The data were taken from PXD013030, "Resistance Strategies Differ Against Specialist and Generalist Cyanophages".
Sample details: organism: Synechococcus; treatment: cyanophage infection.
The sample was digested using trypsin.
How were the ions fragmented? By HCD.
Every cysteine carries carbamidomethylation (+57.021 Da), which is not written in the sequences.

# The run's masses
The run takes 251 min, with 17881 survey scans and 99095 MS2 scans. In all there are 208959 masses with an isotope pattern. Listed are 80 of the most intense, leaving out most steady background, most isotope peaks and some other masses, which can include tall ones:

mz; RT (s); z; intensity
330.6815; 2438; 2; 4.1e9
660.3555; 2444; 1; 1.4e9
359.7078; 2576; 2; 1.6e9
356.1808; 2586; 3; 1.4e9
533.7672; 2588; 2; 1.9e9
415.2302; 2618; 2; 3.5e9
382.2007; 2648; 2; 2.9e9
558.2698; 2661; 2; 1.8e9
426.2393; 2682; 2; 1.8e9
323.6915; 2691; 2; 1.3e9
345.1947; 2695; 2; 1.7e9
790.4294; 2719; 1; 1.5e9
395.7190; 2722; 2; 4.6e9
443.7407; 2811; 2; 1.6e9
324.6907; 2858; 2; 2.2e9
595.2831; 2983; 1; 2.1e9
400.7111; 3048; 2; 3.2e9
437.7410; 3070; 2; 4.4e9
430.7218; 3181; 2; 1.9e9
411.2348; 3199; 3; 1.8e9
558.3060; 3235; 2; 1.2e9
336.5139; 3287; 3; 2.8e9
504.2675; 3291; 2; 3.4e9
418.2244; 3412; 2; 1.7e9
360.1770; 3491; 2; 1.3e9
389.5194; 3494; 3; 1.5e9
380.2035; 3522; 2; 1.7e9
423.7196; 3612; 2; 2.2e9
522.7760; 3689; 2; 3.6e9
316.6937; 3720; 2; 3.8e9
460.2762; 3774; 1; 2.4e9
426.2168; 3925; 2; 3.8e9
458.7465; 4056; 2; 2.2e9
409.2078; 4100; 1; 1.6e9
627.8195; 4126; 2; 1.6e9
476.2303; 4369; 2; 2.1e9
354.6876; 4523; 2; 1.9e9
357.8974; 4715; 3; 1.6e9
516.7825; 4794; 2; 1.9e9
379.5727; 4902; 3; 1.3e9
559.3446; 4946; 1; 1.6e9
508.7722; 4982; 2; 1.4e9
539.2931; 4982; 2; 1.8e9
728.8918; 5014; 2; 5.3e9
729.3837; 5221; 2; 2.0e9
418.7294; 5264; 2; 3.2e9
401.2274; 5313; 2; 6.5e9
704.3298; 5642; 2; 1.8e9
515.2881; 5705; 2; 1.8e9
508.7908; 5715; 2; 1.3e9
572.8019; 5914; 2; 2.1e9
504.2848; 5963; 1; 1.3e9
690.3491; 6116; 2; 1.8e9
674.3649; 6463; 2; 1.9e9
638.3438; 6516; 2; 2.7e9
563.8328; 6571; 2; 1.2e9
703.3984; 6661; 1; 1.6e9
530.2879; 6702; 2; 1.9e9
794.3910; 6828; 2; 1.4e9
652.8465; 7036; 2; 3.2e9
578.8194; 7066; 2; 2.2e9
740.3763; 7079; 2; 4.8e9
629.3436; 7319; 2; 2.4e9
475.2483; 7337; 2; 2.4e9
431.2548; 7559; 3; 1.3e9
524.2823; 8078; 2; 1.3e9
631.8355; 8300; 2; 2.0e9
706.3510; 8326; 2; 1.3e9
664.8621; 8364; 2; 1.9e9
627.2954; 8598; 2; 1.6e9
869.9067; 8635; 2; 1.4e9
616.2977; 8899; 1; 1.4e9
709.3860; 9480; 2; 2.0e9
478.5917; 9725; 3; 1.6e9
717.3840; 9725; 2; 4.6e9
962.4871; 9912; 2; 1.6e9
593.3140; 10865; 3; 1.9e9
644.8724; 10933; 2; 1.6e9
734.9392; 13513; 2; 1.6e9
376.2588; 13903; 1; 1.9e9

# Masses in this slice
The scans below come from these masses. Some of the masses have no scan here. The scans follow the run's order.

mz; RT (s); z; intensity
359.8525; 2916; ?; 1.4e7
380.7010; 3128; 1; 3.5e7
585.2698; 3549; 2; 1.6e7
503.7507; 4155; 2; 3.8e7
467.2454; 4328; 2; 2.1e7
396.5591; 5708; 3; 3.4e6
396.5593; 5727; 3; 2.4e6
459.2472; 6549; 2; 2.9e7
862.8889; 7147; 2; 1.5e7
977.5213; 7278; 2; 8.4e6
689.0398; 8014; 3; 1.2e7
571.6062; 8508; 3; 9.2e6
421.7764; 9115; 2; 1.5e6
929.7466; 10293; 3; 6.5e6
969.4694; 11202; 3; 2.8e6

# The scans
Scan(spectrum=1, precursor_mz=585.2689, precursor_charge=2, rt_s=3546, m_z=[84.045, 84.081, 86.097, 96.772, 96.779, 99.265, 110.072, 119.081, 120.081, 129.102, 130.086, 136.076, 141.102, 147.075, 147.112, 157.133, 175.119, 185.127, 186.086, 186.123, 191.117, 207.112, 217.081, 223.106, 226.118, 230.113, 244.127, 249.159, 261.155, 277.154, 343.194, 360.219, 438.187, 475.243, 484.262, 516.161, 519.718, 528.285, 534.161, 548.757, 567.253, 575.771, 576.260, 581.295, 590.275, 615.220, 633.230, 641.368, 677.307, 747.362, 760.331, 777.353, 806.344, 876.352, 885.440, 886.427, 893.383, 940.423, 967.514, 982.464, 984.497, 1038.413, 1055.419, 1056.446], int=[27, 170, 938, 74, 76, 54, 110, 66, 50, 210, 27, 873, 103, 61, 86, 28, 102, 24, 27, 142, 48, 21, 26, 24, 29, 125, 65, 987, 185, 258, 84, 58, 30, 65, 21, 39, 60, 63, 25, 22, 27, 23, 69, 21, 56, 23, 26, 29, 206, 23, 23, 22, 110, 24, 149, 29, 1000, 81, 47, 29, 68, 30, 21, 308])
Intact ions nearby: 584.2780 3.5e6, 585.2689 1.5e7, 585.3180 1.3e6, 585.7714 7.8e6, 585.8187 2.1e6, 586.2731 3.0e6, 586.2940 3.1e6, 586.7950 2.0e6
Ranking:
1. IYSESDDVNK	99%
Assigned peaks: immonium E-H2O (84.045) | immonium K-NH3 (84.081) | immonium L/I (86.097) | y1-H2O (129.102) | y1-NH3 (130.086) | immonium Y (136.076) | y1 (147.112) | SE internal (217.081) | y2-NH3 (244.127) | a2 (249.159) | y2 (261.155) | b2 (277.154) | y3-NH3 (343.194) | y3 (360.219) | y8-H2O 2+ (438.187) | y4 (475.243) | y9-H2O 2+ (519.718) | precursor-H2O 2+ (576.260) | y5 (590.275) | y6 (677.307) | y7 (806.344) | y8-NH3 (876.352) | y8 (893.383) | y9 (1056.446)

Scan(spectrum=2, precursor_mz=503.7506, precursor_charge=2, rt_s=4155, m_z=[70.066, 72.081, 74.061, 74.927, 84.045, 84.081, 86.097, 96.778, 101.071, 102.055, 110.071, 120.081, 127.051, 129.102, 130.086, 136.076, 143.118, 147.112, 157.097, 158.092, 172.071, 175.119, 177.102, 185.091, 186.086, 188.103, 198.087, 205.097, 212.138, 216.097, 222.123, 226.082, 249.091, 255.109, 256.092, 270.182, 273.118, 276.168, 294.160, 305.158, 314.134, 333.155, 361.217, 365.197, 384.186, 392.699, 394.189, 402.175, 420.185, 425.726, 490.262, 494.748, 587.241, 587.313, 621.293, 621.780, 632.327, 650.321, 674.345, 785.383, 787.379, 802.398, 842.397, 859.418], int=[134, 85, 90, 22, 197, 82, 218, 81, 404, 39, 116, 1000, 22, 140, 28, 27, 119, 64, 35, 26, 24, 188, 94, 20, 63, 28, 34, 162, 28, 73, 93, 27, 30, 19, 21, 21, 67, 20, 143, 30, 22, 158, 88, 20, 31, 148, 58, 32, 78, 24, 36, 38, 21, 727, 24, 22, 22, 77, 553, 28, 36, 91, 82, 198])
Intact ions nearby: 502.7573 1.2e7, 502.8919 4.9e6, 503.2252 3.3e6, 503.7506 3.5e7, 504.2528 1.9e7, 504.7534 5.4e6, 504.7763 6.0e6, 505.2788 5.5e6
Ranking:
1. FGQSPESVR	99%
Assigned peaks: immonium P (70.066) | immonium V (72.081) | immonium E-H2O (84.045) | immonium Q (101.071) | immonium E (102.055) | immonium F (120.081) | SP-CO internal (157.097) | y1-NH3 (158.092) | y1 (175.119) | a2 (177.102) | SP internal (185.091) | GQ internal (186.086) | QS-CO internal (188.103) | QS-H2O internal (198.087) | b2 (205.097) | QS internal (216.097) | GQS-H2O internal (255.109) | GQS internal (273.118) | y5 2+ (294.160) | a3 (305.158) | SPE internal (314.134) | b3 (333.155) | y3 (361.217) | y7-H2O 2+ (392.699) | b4-H2O (402.175) | b4 (420.185) | y4 (490.262) | precursor-H2O 2+ (494.748) | y5 (587.313) | y6 (674.345) | y7-NH3 (785.383) | y7 (802.398) | y8-NH3 (842.397) | y8 (859.418)

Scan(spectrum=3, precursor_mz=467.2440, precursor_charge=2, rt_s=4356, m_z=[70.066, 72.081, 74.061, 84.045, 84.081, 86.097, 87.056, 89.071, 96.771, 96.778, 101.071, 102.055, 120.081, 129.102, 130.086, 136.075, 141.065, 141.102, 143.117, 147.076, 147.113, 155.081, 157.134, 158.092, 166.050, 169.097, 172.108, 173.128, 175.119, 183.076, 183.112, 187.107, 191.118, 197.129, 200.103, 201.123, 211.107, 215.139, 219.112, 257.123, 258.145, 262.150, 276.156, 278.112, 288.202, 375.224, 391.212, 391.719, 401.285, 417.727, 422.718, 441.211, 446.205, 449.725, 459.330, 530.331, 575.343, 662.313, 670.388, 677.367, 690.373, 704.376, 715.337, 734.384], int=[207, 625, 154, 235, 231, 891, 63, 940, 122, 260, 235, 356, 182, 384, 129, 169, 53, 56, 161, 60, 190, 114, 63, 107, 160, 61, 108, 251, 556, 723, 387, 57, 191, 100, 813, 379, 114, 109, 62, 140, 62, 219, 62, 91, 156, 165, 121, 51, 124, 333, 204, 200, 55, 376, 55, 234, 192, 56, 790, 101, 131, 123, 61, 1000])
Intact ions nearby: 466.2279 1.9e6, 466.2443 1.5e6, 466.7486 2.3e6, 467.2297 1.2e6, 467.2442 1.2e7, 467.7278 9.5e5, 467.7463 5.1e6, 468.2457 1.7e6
Ranking:
1. AQGM[Oxidation]ELLR	99%
Assigned peaks: immonium E-H2O (84.045) | immonium L/I (86.097) | immonium Q (101.071) | immonium E (102.055) | y1-NH3 (158.092) | a2 (172.108) | y1 (175.119) | b2-NH3 (183.076) | b2 (200.103) | b3 (257.123) | y2 (288.202) | y3 (401.285) | y7-H2O 2+ (422.718) | y4 (530.331) | y6-CH4SO (670.388) | y5 (677.367) | y6 (734.384)

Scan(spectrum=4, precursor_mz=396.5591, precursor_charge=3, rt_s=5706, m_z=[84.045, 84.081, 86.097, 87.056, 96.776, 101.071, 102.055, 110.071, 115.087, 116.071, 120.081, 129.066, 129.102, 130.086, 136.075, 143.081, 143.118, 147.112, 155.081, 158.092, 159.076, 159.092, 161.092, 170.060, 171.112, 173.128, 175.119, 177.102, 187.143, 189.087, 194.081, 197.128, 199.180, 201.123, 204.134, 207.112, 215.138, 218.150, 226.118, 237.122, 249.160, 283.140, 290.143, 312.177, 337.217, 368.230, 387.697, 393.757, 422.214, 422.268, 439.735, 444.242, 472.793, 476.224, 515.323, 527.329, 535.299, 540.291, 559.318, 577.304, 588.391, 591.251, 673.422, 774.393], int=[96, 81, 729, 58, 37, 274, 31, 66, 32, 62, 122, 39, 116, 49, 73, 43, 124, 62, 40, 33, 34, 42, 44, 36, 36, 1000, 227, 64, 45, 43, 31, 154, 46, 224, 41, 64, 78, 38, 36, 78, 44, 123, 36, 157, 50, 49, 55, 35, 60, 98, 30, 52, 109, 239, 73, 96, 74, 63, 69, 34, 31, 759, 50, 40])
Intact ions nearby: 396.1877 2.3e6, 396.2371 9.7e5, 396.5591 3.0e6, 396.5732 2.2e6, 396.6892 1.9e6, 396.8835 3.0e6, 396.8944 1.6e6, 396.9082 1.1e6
Ranking:
1. HNGILILDHR	95%
Assigned peaks: immonium L/I (86.097) | immonium N (87.056) | immonium H (110.071) | y1-NH3 (158.092) | y1 (175.119) | y2 (312.177) | b4 (422.214) | b5 (535.299) | y4 (540.291)

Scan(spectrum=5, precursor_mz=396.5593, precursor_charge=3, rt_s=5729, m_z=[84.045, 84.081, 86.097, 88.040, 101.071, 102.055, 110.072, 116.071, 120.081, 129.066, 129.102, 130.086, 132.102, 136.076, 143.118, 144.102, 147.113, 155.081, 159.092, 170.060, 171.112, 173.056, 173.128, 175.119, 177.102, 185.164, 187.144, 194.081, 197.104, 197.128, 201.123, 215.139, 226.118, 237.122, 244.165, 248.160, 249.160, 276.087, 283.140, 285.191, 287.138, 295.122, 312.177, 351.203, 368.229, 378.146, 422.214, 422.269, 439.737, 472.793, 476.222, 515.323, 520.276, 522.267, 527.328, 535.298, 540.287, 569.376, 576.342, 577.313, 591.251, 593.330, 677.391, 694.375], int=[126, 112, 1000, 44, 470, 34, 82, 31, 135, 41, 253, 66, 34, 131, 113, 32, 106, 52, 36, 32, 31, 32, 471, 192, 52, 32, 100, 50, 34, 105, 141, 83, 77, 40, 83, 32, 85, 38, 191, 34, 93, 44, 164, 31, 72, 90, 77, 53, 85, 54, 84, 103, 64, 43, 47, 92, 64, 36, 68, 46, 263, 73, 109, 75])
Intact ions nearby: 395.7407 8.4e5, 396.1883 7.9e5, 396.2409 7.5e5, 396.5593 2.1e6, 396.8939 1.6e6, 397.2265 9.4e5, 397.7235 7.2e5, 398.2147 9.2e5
The same precursor as scan 4 and at about the same time. The peaks in common include that scan's b4, b5, y1, y2 and y4.
Ranking:
1. HNGILILDHR	98%
Assigned peaks: immonium L/I (86.097) | immonium D (88.040) | immonium H (110.072) | y1 (175.119) | y2 (312.177) | b4 (422.214) | b5 (535.298) | y4 (540.287)

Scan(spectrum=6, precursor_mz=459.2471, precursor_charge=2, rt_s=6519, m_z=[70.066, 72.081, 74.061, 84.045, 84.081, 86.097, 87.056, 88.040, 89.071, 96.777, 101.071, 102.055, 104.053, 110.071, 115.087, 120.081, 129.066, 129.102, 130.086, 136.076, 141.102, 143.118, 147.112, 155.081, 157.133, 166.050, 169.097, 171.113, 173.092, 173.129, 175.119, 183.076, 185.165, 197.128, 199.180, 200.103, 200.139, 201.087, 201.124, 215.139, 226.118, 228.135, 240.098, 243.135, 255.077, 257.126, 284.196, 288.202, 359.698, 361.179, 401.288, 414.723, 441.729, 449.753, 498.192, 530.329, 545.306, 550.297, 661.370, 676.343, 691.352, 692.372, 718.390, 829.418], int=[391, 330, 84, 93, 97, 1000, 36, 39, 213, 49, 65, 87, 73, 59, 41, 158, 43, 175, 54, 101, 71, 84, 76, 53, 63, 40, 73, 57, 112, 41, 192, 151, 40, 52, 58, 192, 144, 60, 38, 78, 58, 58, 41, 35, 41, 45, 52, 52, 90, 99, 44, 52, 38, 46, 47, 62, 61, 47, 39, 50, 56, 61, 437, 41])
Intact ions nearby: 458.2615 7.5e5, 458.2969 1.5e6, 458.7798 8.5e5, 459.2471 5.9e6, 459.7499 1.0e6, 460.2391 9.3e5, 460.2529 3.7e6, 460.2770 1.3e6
Compared with scan 3, the neutral mass is about 15.99 Da lighter. Recurring here: scan 3's b2, b3, y1, y2, y3 and y4. Moved by the same mass: that scan's y5 to 661.370, y6 to 718.390.
Ranking:
1. AQGMELLR	99%
Assigned peaks: immonium E-H2O (84.045) | immonium L/I (86.097) | immonium Q (101.071) | immonium E (102.055) | immonium M (104.053) | y1 (175.119) | b2-NH3 (183.076) | b2 (200.103) | b3-NH3 (240.098) | b3 (257.126) | y2 (288.202) | y6 2+ (359.698) | y3 (401.288) | y7-H2O 2+ (414.723) | y4 (530.329) | y5 (661.370) | y6 (718.390) | y7-NH3 (829.418)

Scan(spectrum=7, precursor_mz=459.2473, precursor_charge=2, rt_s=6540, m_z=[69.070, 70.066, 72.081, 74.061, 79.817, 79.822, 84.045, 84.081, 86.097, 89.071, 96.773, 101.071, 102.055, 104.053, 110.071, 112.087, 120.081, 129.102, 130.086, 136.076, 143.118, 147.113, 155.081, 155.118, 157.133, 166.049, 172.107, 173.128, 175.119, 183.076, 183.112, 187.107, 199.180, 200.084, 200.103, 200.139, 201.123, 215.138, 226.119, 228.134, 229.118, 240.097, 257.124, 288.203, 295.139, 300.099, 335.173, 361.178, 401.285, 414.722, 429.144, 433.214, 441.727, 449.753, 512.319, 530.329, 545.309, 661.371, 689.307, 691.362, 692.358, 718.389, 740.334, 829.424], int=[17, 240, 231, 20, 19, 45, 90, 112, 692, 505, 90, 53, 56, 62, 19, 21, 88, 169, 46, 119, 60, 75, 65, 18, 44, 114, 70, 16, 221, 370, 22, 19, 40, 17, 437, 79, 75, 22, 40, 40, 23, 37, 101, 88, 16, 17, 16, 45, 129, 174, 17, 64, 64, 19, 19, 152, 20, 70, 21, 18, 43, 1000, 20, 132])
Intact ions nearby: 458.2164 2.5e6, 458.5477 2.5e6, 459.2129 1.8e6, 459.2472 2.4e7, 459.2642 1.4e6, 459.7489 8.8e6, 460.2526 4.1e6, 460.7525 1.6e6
The same precursor as scan 6 and at about the same time. Recurring here: that scan's b2, b3, y1, y2, y3, y4, y5 and y6.
Ranking:
1. AQGMELLR	99%
Assigned peaks: immonium E-H2O (84.045) | immonium L/I (86.097) | immonium Q (101.071) | immonium E (102.055) | immonium M (104.053) | immonium R-NH3 (112.087) | a2 (172.107) | y1 (175.119) | b2-NH3 (183.076) | b2 (200.103) | b3-NH3 (240.097) | b3 (257.124) | y2 (288.203) | y3 (401.285) | y7-H2O 2+ (414.722) | y4-H2O (512.319) | y4 (530.329) | y5 (661.371) | y6 (718.389) | y7-NH3 (829.424)

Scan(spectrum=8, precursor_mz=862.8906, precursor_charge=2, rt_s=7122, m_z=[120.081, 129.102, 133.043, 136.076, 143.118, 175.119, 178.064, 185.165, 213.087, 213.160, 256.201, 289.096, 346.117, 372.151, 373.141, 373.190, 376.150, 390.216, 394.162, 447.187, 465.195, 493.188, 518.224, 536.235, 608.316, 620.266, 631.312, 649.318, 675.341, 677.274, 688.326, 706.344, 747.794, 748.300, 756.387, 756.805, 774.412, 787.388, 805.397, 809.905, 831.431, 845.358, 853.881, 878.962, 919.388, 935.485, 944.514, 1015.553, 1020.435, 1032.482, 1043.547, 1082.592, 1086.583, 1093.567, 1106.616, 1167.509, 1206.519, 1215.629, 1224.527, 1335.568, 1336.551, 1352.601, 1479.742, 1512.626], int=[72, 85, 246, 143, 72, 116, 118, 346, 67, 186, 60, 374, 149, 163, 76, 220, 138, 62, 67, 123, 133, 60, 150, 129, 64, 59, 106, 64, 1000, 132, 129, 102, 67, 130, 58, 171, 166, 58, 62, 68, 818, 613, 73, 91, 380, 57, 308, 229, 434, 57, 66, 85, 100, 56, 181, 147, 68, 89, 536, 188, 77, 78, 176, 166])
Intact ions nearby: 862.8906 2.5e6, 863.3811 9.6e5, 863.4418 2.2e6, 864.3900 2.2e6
Ranking:
1. VICQGFTGGQGTFHSE	99%
Assigned peaks: immonium F (120.081) | immonium C(cam) (133.043) | a2 (185.165) | b2 (213.160) | CQG internal (346.117) | y3 (372.151) | b3 (373.190) | CQGF internal (493.188) | y5 (620.266) | y14-NH3 2+ (748.300) | y14 2+ (756.805) | precursor-H2O 2+ (853.881) | y9 (919.388) | y10 (1020.435) | y11 (1167.509) | y12-H2O (1206.519) | y12 (1224.527) | y13-NH3 (1335.568) | y14 (1512.626)

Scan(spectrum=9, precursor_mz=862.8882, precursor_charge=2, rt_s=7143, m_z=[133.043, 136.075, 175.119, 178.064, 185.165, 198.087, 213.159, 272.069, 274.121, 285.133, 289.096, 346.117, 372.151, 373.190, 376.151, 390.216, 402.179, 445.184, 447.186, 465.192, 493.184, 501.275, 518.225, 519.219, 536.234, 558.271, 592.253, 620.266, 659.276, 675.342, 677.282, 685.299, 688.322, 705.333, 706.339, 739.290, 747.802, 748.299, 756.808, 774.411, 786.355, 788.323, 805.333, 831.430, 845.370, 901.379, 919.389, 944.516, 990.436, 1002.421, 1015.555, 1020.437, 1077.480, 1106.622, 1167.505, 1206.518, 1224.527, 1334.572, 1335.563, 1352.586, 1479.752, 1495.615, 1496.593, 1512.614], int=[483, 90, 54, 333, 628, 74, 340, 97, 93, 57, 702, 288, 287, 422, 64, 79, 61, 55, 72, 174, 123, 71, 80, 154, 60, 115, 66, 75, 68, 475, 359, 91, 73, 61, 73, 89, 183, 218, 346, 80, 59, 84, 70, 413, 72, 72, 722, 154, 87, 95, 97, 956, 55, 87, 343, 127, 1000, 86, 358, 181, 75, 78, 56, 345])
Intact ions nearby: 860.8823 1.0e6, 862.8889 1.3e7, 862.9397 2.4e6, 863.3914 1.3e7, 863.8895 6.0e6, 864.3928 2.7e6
Same precursor as scan 8 and at about the same time. The peaks in common include that scan's y3, y5, y9, y10, y11, y12, y14 and y14 2+.
Ranking:
1. VICQGFTGGQGTFHSE	99%
Assigned peaks: immonium C(cam) (133.043) | a2 (185.165) | b2 (213.159) | IC internal (274.121) | FH internal (285.133) | CQ internal (289.096) | CQG internal (346.117) | y3 (372.151) | b3 (373.190) | ICQ internal (402.179) | CQGF internal (493.184) | y4 (519.219) | b5 (558.271) | y5 (620.266) | y6-H2O (659.276) | y6 (677.282) | b6 (705.333) | y14-H2O 2+ (747.802) | y14-NH3 2+ (748.299) | y14 2+ (756.808) | y7-NH3 (788.323) | y9-H2O (901.379) | y9 (919.389) | y10-H2O (1002.421) | y10 (1020.437) | y11 (1167.505) | y12-H2O (1206.518) | y12 (1224.527) | y13-H2O (1334.572) | y13-NH3 (1335.563) | y13 (1352.586) | y14 (1512.614)

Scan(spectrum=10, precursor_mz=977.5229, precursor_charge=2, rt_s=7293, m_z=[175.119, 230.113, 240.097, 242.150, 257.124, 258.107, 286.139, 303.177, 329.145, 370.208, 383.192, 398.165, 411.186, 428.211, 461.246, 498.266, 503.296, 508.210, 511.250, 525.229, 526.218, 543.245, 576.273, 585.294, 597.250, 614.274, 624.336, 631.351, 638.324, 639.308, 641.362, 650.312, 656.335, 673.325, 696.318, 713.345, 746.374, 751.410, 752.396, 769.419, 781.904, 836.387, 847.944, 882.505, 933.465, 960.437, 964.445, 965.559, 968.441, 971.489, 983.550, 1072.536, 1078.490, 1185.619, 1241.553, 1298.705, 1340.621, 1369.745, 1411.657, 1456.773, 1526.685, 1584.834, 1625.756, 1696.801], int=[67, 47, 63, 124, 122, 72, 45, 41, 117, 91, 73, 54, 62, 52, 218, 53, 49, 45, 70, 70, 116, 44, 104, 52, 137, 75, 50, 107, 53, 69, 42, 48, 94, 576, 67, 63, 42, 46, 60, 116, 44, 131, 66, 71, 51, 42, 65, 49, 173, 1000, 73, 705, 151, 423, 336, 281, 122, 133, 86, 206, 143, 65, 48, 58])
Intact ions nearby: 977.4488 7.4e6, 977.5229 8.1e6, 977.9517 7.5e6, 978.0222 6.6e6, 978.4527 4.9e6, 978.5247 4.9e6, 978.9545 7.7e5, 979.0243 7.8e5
Ranking:
1. LQQQSALLTPQDQSIQR	99%
Assigned peaks: y1 (175.119) | b2 (242.150) | QQ internal (257.124) | y2 (303.177) | b3 (370.208) | b4 (498.266) | y4 (503.296) | b5 (585.294) | y5 (631.351) | b6-H2O (638.324) | b6-NH3 (639.308) | b6 (656.335) | y6 (746.374) | b7-H2O (751.410) | b7-NH3 (752.396) | b7 (769.419) | y15-H2O 2+ (847.944) | b8 (882.505) | y8 (971.489) | b9 (983.550) | y9 (1072.536) | y10 (1185.619) | y11 (1298.705) | y12 (1369.745) | y13 (1456.773) | y14 (1584.834)

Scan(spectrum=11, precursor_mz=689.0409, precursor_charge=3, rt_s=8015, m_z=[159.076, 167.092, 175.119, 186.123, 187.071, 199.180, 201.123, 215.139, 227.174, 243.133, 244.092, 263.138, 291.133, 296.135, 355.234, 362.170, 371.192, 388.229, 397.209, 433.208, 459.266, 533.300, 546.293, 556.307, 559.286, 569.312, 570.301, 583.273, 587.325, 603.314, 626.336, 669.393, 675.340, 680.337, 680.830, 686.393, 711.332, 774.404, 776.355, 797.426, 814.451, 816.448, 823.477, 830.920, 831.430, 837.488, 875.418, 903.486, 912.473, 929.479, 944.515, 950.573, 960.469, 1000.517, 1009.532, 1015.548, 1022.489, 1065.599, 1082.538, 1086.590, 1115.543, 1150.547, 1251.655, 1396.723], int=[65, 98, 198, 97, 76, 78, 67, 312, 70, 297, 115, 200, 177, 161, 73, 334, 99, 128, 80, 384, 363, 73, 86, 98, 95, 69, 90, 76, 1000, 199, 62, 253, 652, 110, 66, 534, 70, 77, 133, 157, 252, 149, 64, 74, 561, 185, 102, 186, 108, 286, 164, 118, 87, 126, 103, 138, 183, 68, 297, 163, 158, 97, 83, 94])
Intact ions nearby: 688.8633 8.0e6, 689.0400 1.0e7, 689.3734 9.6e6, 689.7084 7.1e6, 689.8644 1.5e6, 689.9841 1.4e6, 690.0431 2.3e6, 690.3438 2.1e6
Ranking:
1. IEQGKLPALDADQVQANVR	99%
Assigned peaks: DA-CO internal (159.076) | y1 (175.119) | GK internal (186.123) | DA internal (187.071) | a2 (215.139) | b2 (243.133) | DQ internal (244.092) | b3 (371.192) | y3 (388.229) | PALD internal (397.209) | y4 (459.266) | b10 2+ (533.300) | b5 (556.307) | y5-NH3 (570.301) | PALDAD internal (583.273) | y5 (587.325) | b12 2+ (626.336) | b6 (669.393) | y6 (686.393) | y7-NH3 (797.426) | y7 (814.451) | b8 (837.488) | y17-NH3 2+ (903.486) | y8 (929.479) | b9 (950.573) | y9 (1000.517) | b10 (1065.599) | y10 (1115.543) | b12 (1251.655) | y13 (1396.723)

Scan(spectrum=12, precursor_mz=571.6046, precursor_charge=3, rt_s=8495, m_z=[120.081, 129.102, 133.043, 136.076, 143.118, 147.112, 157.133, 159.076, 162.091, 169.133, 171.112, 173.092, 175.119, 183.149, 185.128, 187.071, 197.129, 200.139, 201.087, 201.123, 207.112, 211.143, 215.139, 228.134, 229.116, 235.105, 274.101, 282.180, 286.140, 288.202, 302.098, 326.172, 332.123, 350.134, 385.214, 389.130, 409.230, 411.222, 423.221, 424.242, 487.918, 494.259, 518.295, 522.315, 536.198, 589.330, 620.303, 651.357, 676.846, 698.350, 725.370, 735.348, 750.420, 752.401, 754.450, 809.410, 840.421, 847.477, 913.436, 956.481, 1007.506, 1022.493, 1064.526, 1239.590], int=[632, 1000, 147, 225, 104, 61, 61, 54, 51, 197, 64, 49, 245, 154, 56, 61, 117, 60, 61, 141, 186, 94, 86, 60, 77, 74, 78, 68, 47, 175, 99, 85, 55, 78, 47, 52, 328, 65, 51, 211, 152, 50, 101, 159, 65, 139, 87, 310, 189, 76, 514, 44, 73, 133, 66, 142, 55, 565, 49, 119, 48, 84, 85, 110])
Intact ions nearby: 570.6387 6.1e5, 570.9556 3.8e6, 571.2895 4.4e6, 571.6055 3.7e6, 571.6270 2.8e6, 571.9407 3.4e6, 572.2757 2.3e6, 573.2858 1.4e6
Ranking:
1. FSDADLGCPVELPHR	99%
Assigned peaks: immonium F (120.081) | immonium C(cam) (133.043) | y1 (175.119) | a2 (207.112) | b2 (235.105) | SDA internal (274.101) | DLG internal (286.140) | DAD internal (302.098) | PVE internal (326.172) | b3-H2O (332.123) | b3 (350.134) | SDAD internal (389.130) | y3 (409.230) | y7 2+ (424.242) | y4 (522.315) | b5 (536.198) | y5 (651.357) | y6 (750.420) | y7 (847.477) | y8 (1007.506) | y9 (1064.526)

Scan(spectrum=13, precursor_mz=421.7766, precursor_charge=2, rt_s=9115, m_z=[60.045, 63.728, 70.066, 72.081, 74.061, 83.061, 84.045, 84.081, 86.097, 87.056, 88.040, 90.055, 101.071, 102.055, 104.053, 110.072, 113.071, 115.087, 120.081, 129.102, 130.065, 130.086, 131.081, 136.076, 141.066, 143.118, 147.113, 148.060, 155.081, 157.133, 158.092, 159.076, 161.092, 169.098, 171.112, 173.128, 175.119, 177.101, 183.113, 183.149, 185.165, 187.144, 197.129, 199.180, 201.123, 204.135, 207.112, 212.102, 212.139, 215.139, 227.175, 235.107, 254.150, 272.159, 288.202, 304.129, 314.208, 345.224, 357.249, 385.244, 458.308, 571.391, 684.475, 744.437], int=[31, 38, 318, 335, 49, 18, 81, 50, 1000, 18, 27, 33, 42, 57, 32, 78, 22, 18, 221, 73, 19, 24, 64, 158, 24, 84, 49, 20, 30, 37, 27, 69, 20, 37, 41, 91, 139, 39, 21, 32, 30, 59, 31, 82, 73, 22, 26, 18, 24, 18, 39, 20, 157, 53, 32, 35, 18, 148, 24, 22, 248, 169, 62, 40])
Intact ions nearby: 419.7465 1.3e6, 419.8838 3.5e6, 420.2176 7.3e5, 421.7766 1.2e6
Ranking:
1. ASLLLGLR	99%
Assigned peaks: immonium S (60.045) | immonium L/I (86.097) | a2 (131.081) | b2-H2O (141.066) | LG-CO internal (143.118) | y1-NH3 (158.092) | b2 (159.076) | LG internal (171.112) | SL-CO internal (173.128) | y1 (175.119) | SL-H2O internal (183.113) | LL-CO internal (199.180) | SL internal (201.123) | LL internal (227.175) | b3-H2O (254.150) | b3 (272.159) | y2 (288.202) | SLL internal (314.208) | y3 (345.224) | a4 (357.249) | b4 (385.244) | y4 (458.308) | y5 (571.391) | y6 (684.475)

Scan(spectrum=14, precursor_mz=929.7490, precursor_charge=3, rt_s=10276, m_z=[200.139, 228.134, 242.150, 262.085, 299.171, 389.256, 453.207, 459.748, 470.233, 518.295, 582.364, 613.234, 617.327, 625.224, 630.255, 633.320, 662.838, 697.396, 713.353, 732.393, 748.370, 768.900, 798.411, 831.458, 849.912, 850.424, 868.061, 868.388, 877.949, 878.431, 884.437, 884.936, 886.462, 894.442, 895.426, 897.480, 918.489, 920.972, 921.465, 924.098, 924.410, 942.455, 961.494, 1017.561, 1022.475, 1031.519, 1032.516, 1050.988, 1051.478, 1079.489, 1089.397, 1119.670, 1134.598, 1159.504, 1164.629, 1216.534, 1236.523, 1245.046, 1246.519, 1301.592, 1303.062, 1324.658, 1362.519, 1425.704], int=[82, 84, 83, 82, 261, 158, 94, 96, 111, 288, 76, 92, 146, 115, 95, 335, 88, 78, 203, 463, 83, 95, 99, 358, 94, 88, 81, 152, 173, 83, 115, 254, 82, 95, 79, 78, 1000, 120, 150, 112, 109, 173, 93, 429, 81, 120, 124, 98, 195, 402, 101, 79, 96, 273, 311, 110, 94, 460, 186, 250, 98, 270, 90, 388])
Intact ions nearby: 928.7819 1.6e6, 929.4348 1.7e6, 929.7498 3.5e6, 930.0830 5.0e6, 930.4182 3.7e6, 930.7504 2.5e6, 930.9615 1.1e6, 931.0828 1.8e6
Ranking:
1. GQLGNCGGCGQCITCFVSVVDEGGKK	99%
Assigned peaks: QL internal (242.150) | TC internal (262.085) | b3 (299.171) | y4 (389.256) | b5-NH3 (453.207) | y9 2+ (459.748) | b5 (470.233) | y5 (518.295) | b6-NH3 (613.234) | y6 (633.320) | y12 2+ (662.838) | y13 2+ (713.353) | y7 (732.393) | y8 (831.458) | y15 2+ (849.912) | y24 3+ (868.061) | y24 3+ 13C (868.388) | y9 (918.489) | y17 2+ (942.455) | y10 (1017.561) | y18 2+ (1022.475) | y19 2+ (1050.988) | y20 2+ (1079.489) | y21 2+ (1159.504) | y11 (1164.629) | y22 2+ (1216.534) | y23-NH3 2+ (1236.523) | y23 2+ (1245.046) | y24 2+ (1301.592) | y12 (1324.658) | b13 (1362.519) | y13 (1425.704)

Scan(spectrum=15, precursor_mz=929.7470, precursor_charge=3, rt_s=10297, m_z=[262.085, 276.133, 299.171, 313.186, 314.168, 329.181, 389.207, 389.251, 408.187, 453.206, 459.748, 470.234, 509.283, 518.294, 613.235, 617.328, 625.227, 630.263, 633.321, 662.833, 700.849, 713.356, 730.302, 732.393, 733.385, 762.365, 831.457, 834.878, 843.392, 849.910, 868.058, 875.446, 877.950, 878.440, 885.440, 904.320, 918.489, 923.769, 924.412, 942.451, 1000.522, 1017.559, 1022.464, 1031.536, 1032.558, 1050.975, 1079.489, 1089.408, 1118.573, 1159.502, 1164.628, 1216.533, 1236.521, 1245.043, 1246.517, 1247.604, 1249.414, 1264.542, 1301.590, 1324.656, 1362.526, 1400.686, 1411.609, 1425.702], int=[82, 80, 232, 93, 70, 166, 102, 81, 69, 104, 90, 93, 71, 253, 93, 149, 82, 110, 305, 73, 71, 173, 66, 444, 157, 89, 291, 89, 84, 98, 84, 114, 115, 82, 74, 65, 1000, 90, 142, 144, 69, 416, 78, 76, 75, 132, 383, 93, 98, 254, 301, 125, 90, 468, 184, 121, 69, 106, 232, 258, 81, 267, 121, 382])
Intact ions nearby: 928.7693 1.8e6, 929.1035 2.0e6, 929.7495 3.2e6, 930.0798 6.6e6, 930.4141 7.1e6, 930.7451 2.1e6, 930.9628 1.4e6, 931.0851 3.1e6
Same precursor as scan 14 and at about the same time. Shared peaks include that scan's y18 2+, y19 2+, y20 2+, y21 2+, y22 2+, y23 2+, y24 2+ and y24 3+.
Ranking:
1. GQLGNCGGCGQCITCFVSVVDEGGKK	99%
Assigned peaks: TC internal (262.085) | b3 (299.171) | VVD internal (314.168) | y4 (389.251) | b5-NH3 (453.206) | y9 2+ (459.748) | b5 (470.234) | y10 2+ (509.283) | y5 (518.294) | b6-NH3 (613.235) | b6 (630.263) | y6 (633.321) | y12 2+ (662.833) | y13 2+ (713.356) | y7 (732.393) | y8 (831.457) | y15 2+ (849.910) | y24 3+ (868.058) | y9 (918.489) | y17 2+ (942.451) | y10-NH3 (1000.522) | y10 (1017.559) | y18 2+ (1022.464) | y19 2+ (1050.975) | y20 2+ (1079.489) | b11 (1089.408) | y21 2+ (1159.502) | y11 (1164.628) | y22 2+ (1216.533) | y23-NH3 2+ (1236.521) | y23 2+ (1245.043) | y24 2+ (1301.590) | y12 (1324.656) | b13 (1362.526) | y13 (1425.702)

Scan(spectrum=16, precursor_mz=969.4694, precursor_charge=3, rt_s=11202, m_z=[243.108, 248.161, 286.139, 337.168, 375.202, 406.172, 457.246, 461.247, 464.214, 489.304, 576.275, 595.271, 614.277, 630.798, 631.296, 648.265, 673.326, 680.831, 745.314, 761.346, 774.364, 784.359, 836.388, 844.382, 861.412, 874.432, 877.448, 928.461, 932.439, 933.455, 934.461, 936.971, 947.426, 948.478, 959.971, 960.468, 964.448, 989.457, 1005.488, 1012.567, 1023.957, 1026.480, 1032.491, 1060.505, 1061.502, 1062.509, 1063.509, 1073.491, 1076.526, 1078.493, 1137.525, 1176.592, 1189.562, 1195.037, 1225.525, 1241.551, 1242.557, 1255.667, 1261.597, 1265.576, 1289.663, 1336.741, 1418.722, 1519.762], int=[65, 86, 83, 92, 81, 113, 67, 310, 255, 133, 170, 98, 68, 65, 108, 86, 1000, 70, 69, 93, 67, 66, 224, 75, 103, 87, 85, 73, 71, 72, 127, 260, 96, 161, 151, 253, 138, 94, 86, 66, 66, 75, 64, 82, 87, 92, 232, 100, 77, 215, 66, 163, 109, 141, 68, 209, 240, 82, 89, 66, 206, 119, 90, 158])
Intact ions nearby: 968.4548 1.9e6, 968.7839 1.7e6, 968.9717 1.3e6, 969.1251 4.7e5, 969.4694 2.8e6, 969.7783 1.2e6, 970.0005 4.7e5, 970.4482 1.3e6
Ranking:
1. LAGNYDQVAQEAVHAVYNQYPNGATGR	40%
Assigned peaks: y5 (461.247) | b7-NH3 (745.314) | y14 2+ (774.364) | b8-NH3 (844.382) | b8 (861.412) | b9 (932.439) | b10 (1060.505) | b10 13C (1061.502) | b10 13C2 (1062.509) | b11 (1189.562) | b12-H2O (1242.557)

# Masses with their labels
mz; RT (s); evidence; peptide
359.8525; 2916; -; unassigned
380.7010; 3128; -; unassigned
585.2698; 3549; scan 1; IYSESDDVNK
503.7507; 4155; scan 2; FGQSPESVR
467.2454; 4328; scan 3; AQGM[Oxidation]ELLR
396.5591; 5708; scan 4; HNGILILDHR
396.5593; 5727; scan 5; HNGILILDHR
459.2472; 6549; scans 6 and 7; AQGMELLR
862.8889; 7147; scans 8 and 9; VICQGFTGGQGTFHSE
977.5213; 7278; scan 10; LQQQSALLTPQDQSIQR
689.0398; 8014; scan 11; IEQGKLPALDADQVQANVR
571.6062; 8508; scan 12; FSDADLGCPVELPHR
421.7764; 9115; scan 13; ASLLLGLR
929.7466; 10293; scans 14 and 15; GQLGNCGGCGQCITCFVSVVDEGGKK
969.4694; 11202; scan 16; LAGNYDQVAQEAVHAVYNQYPNGATGR (only a guess)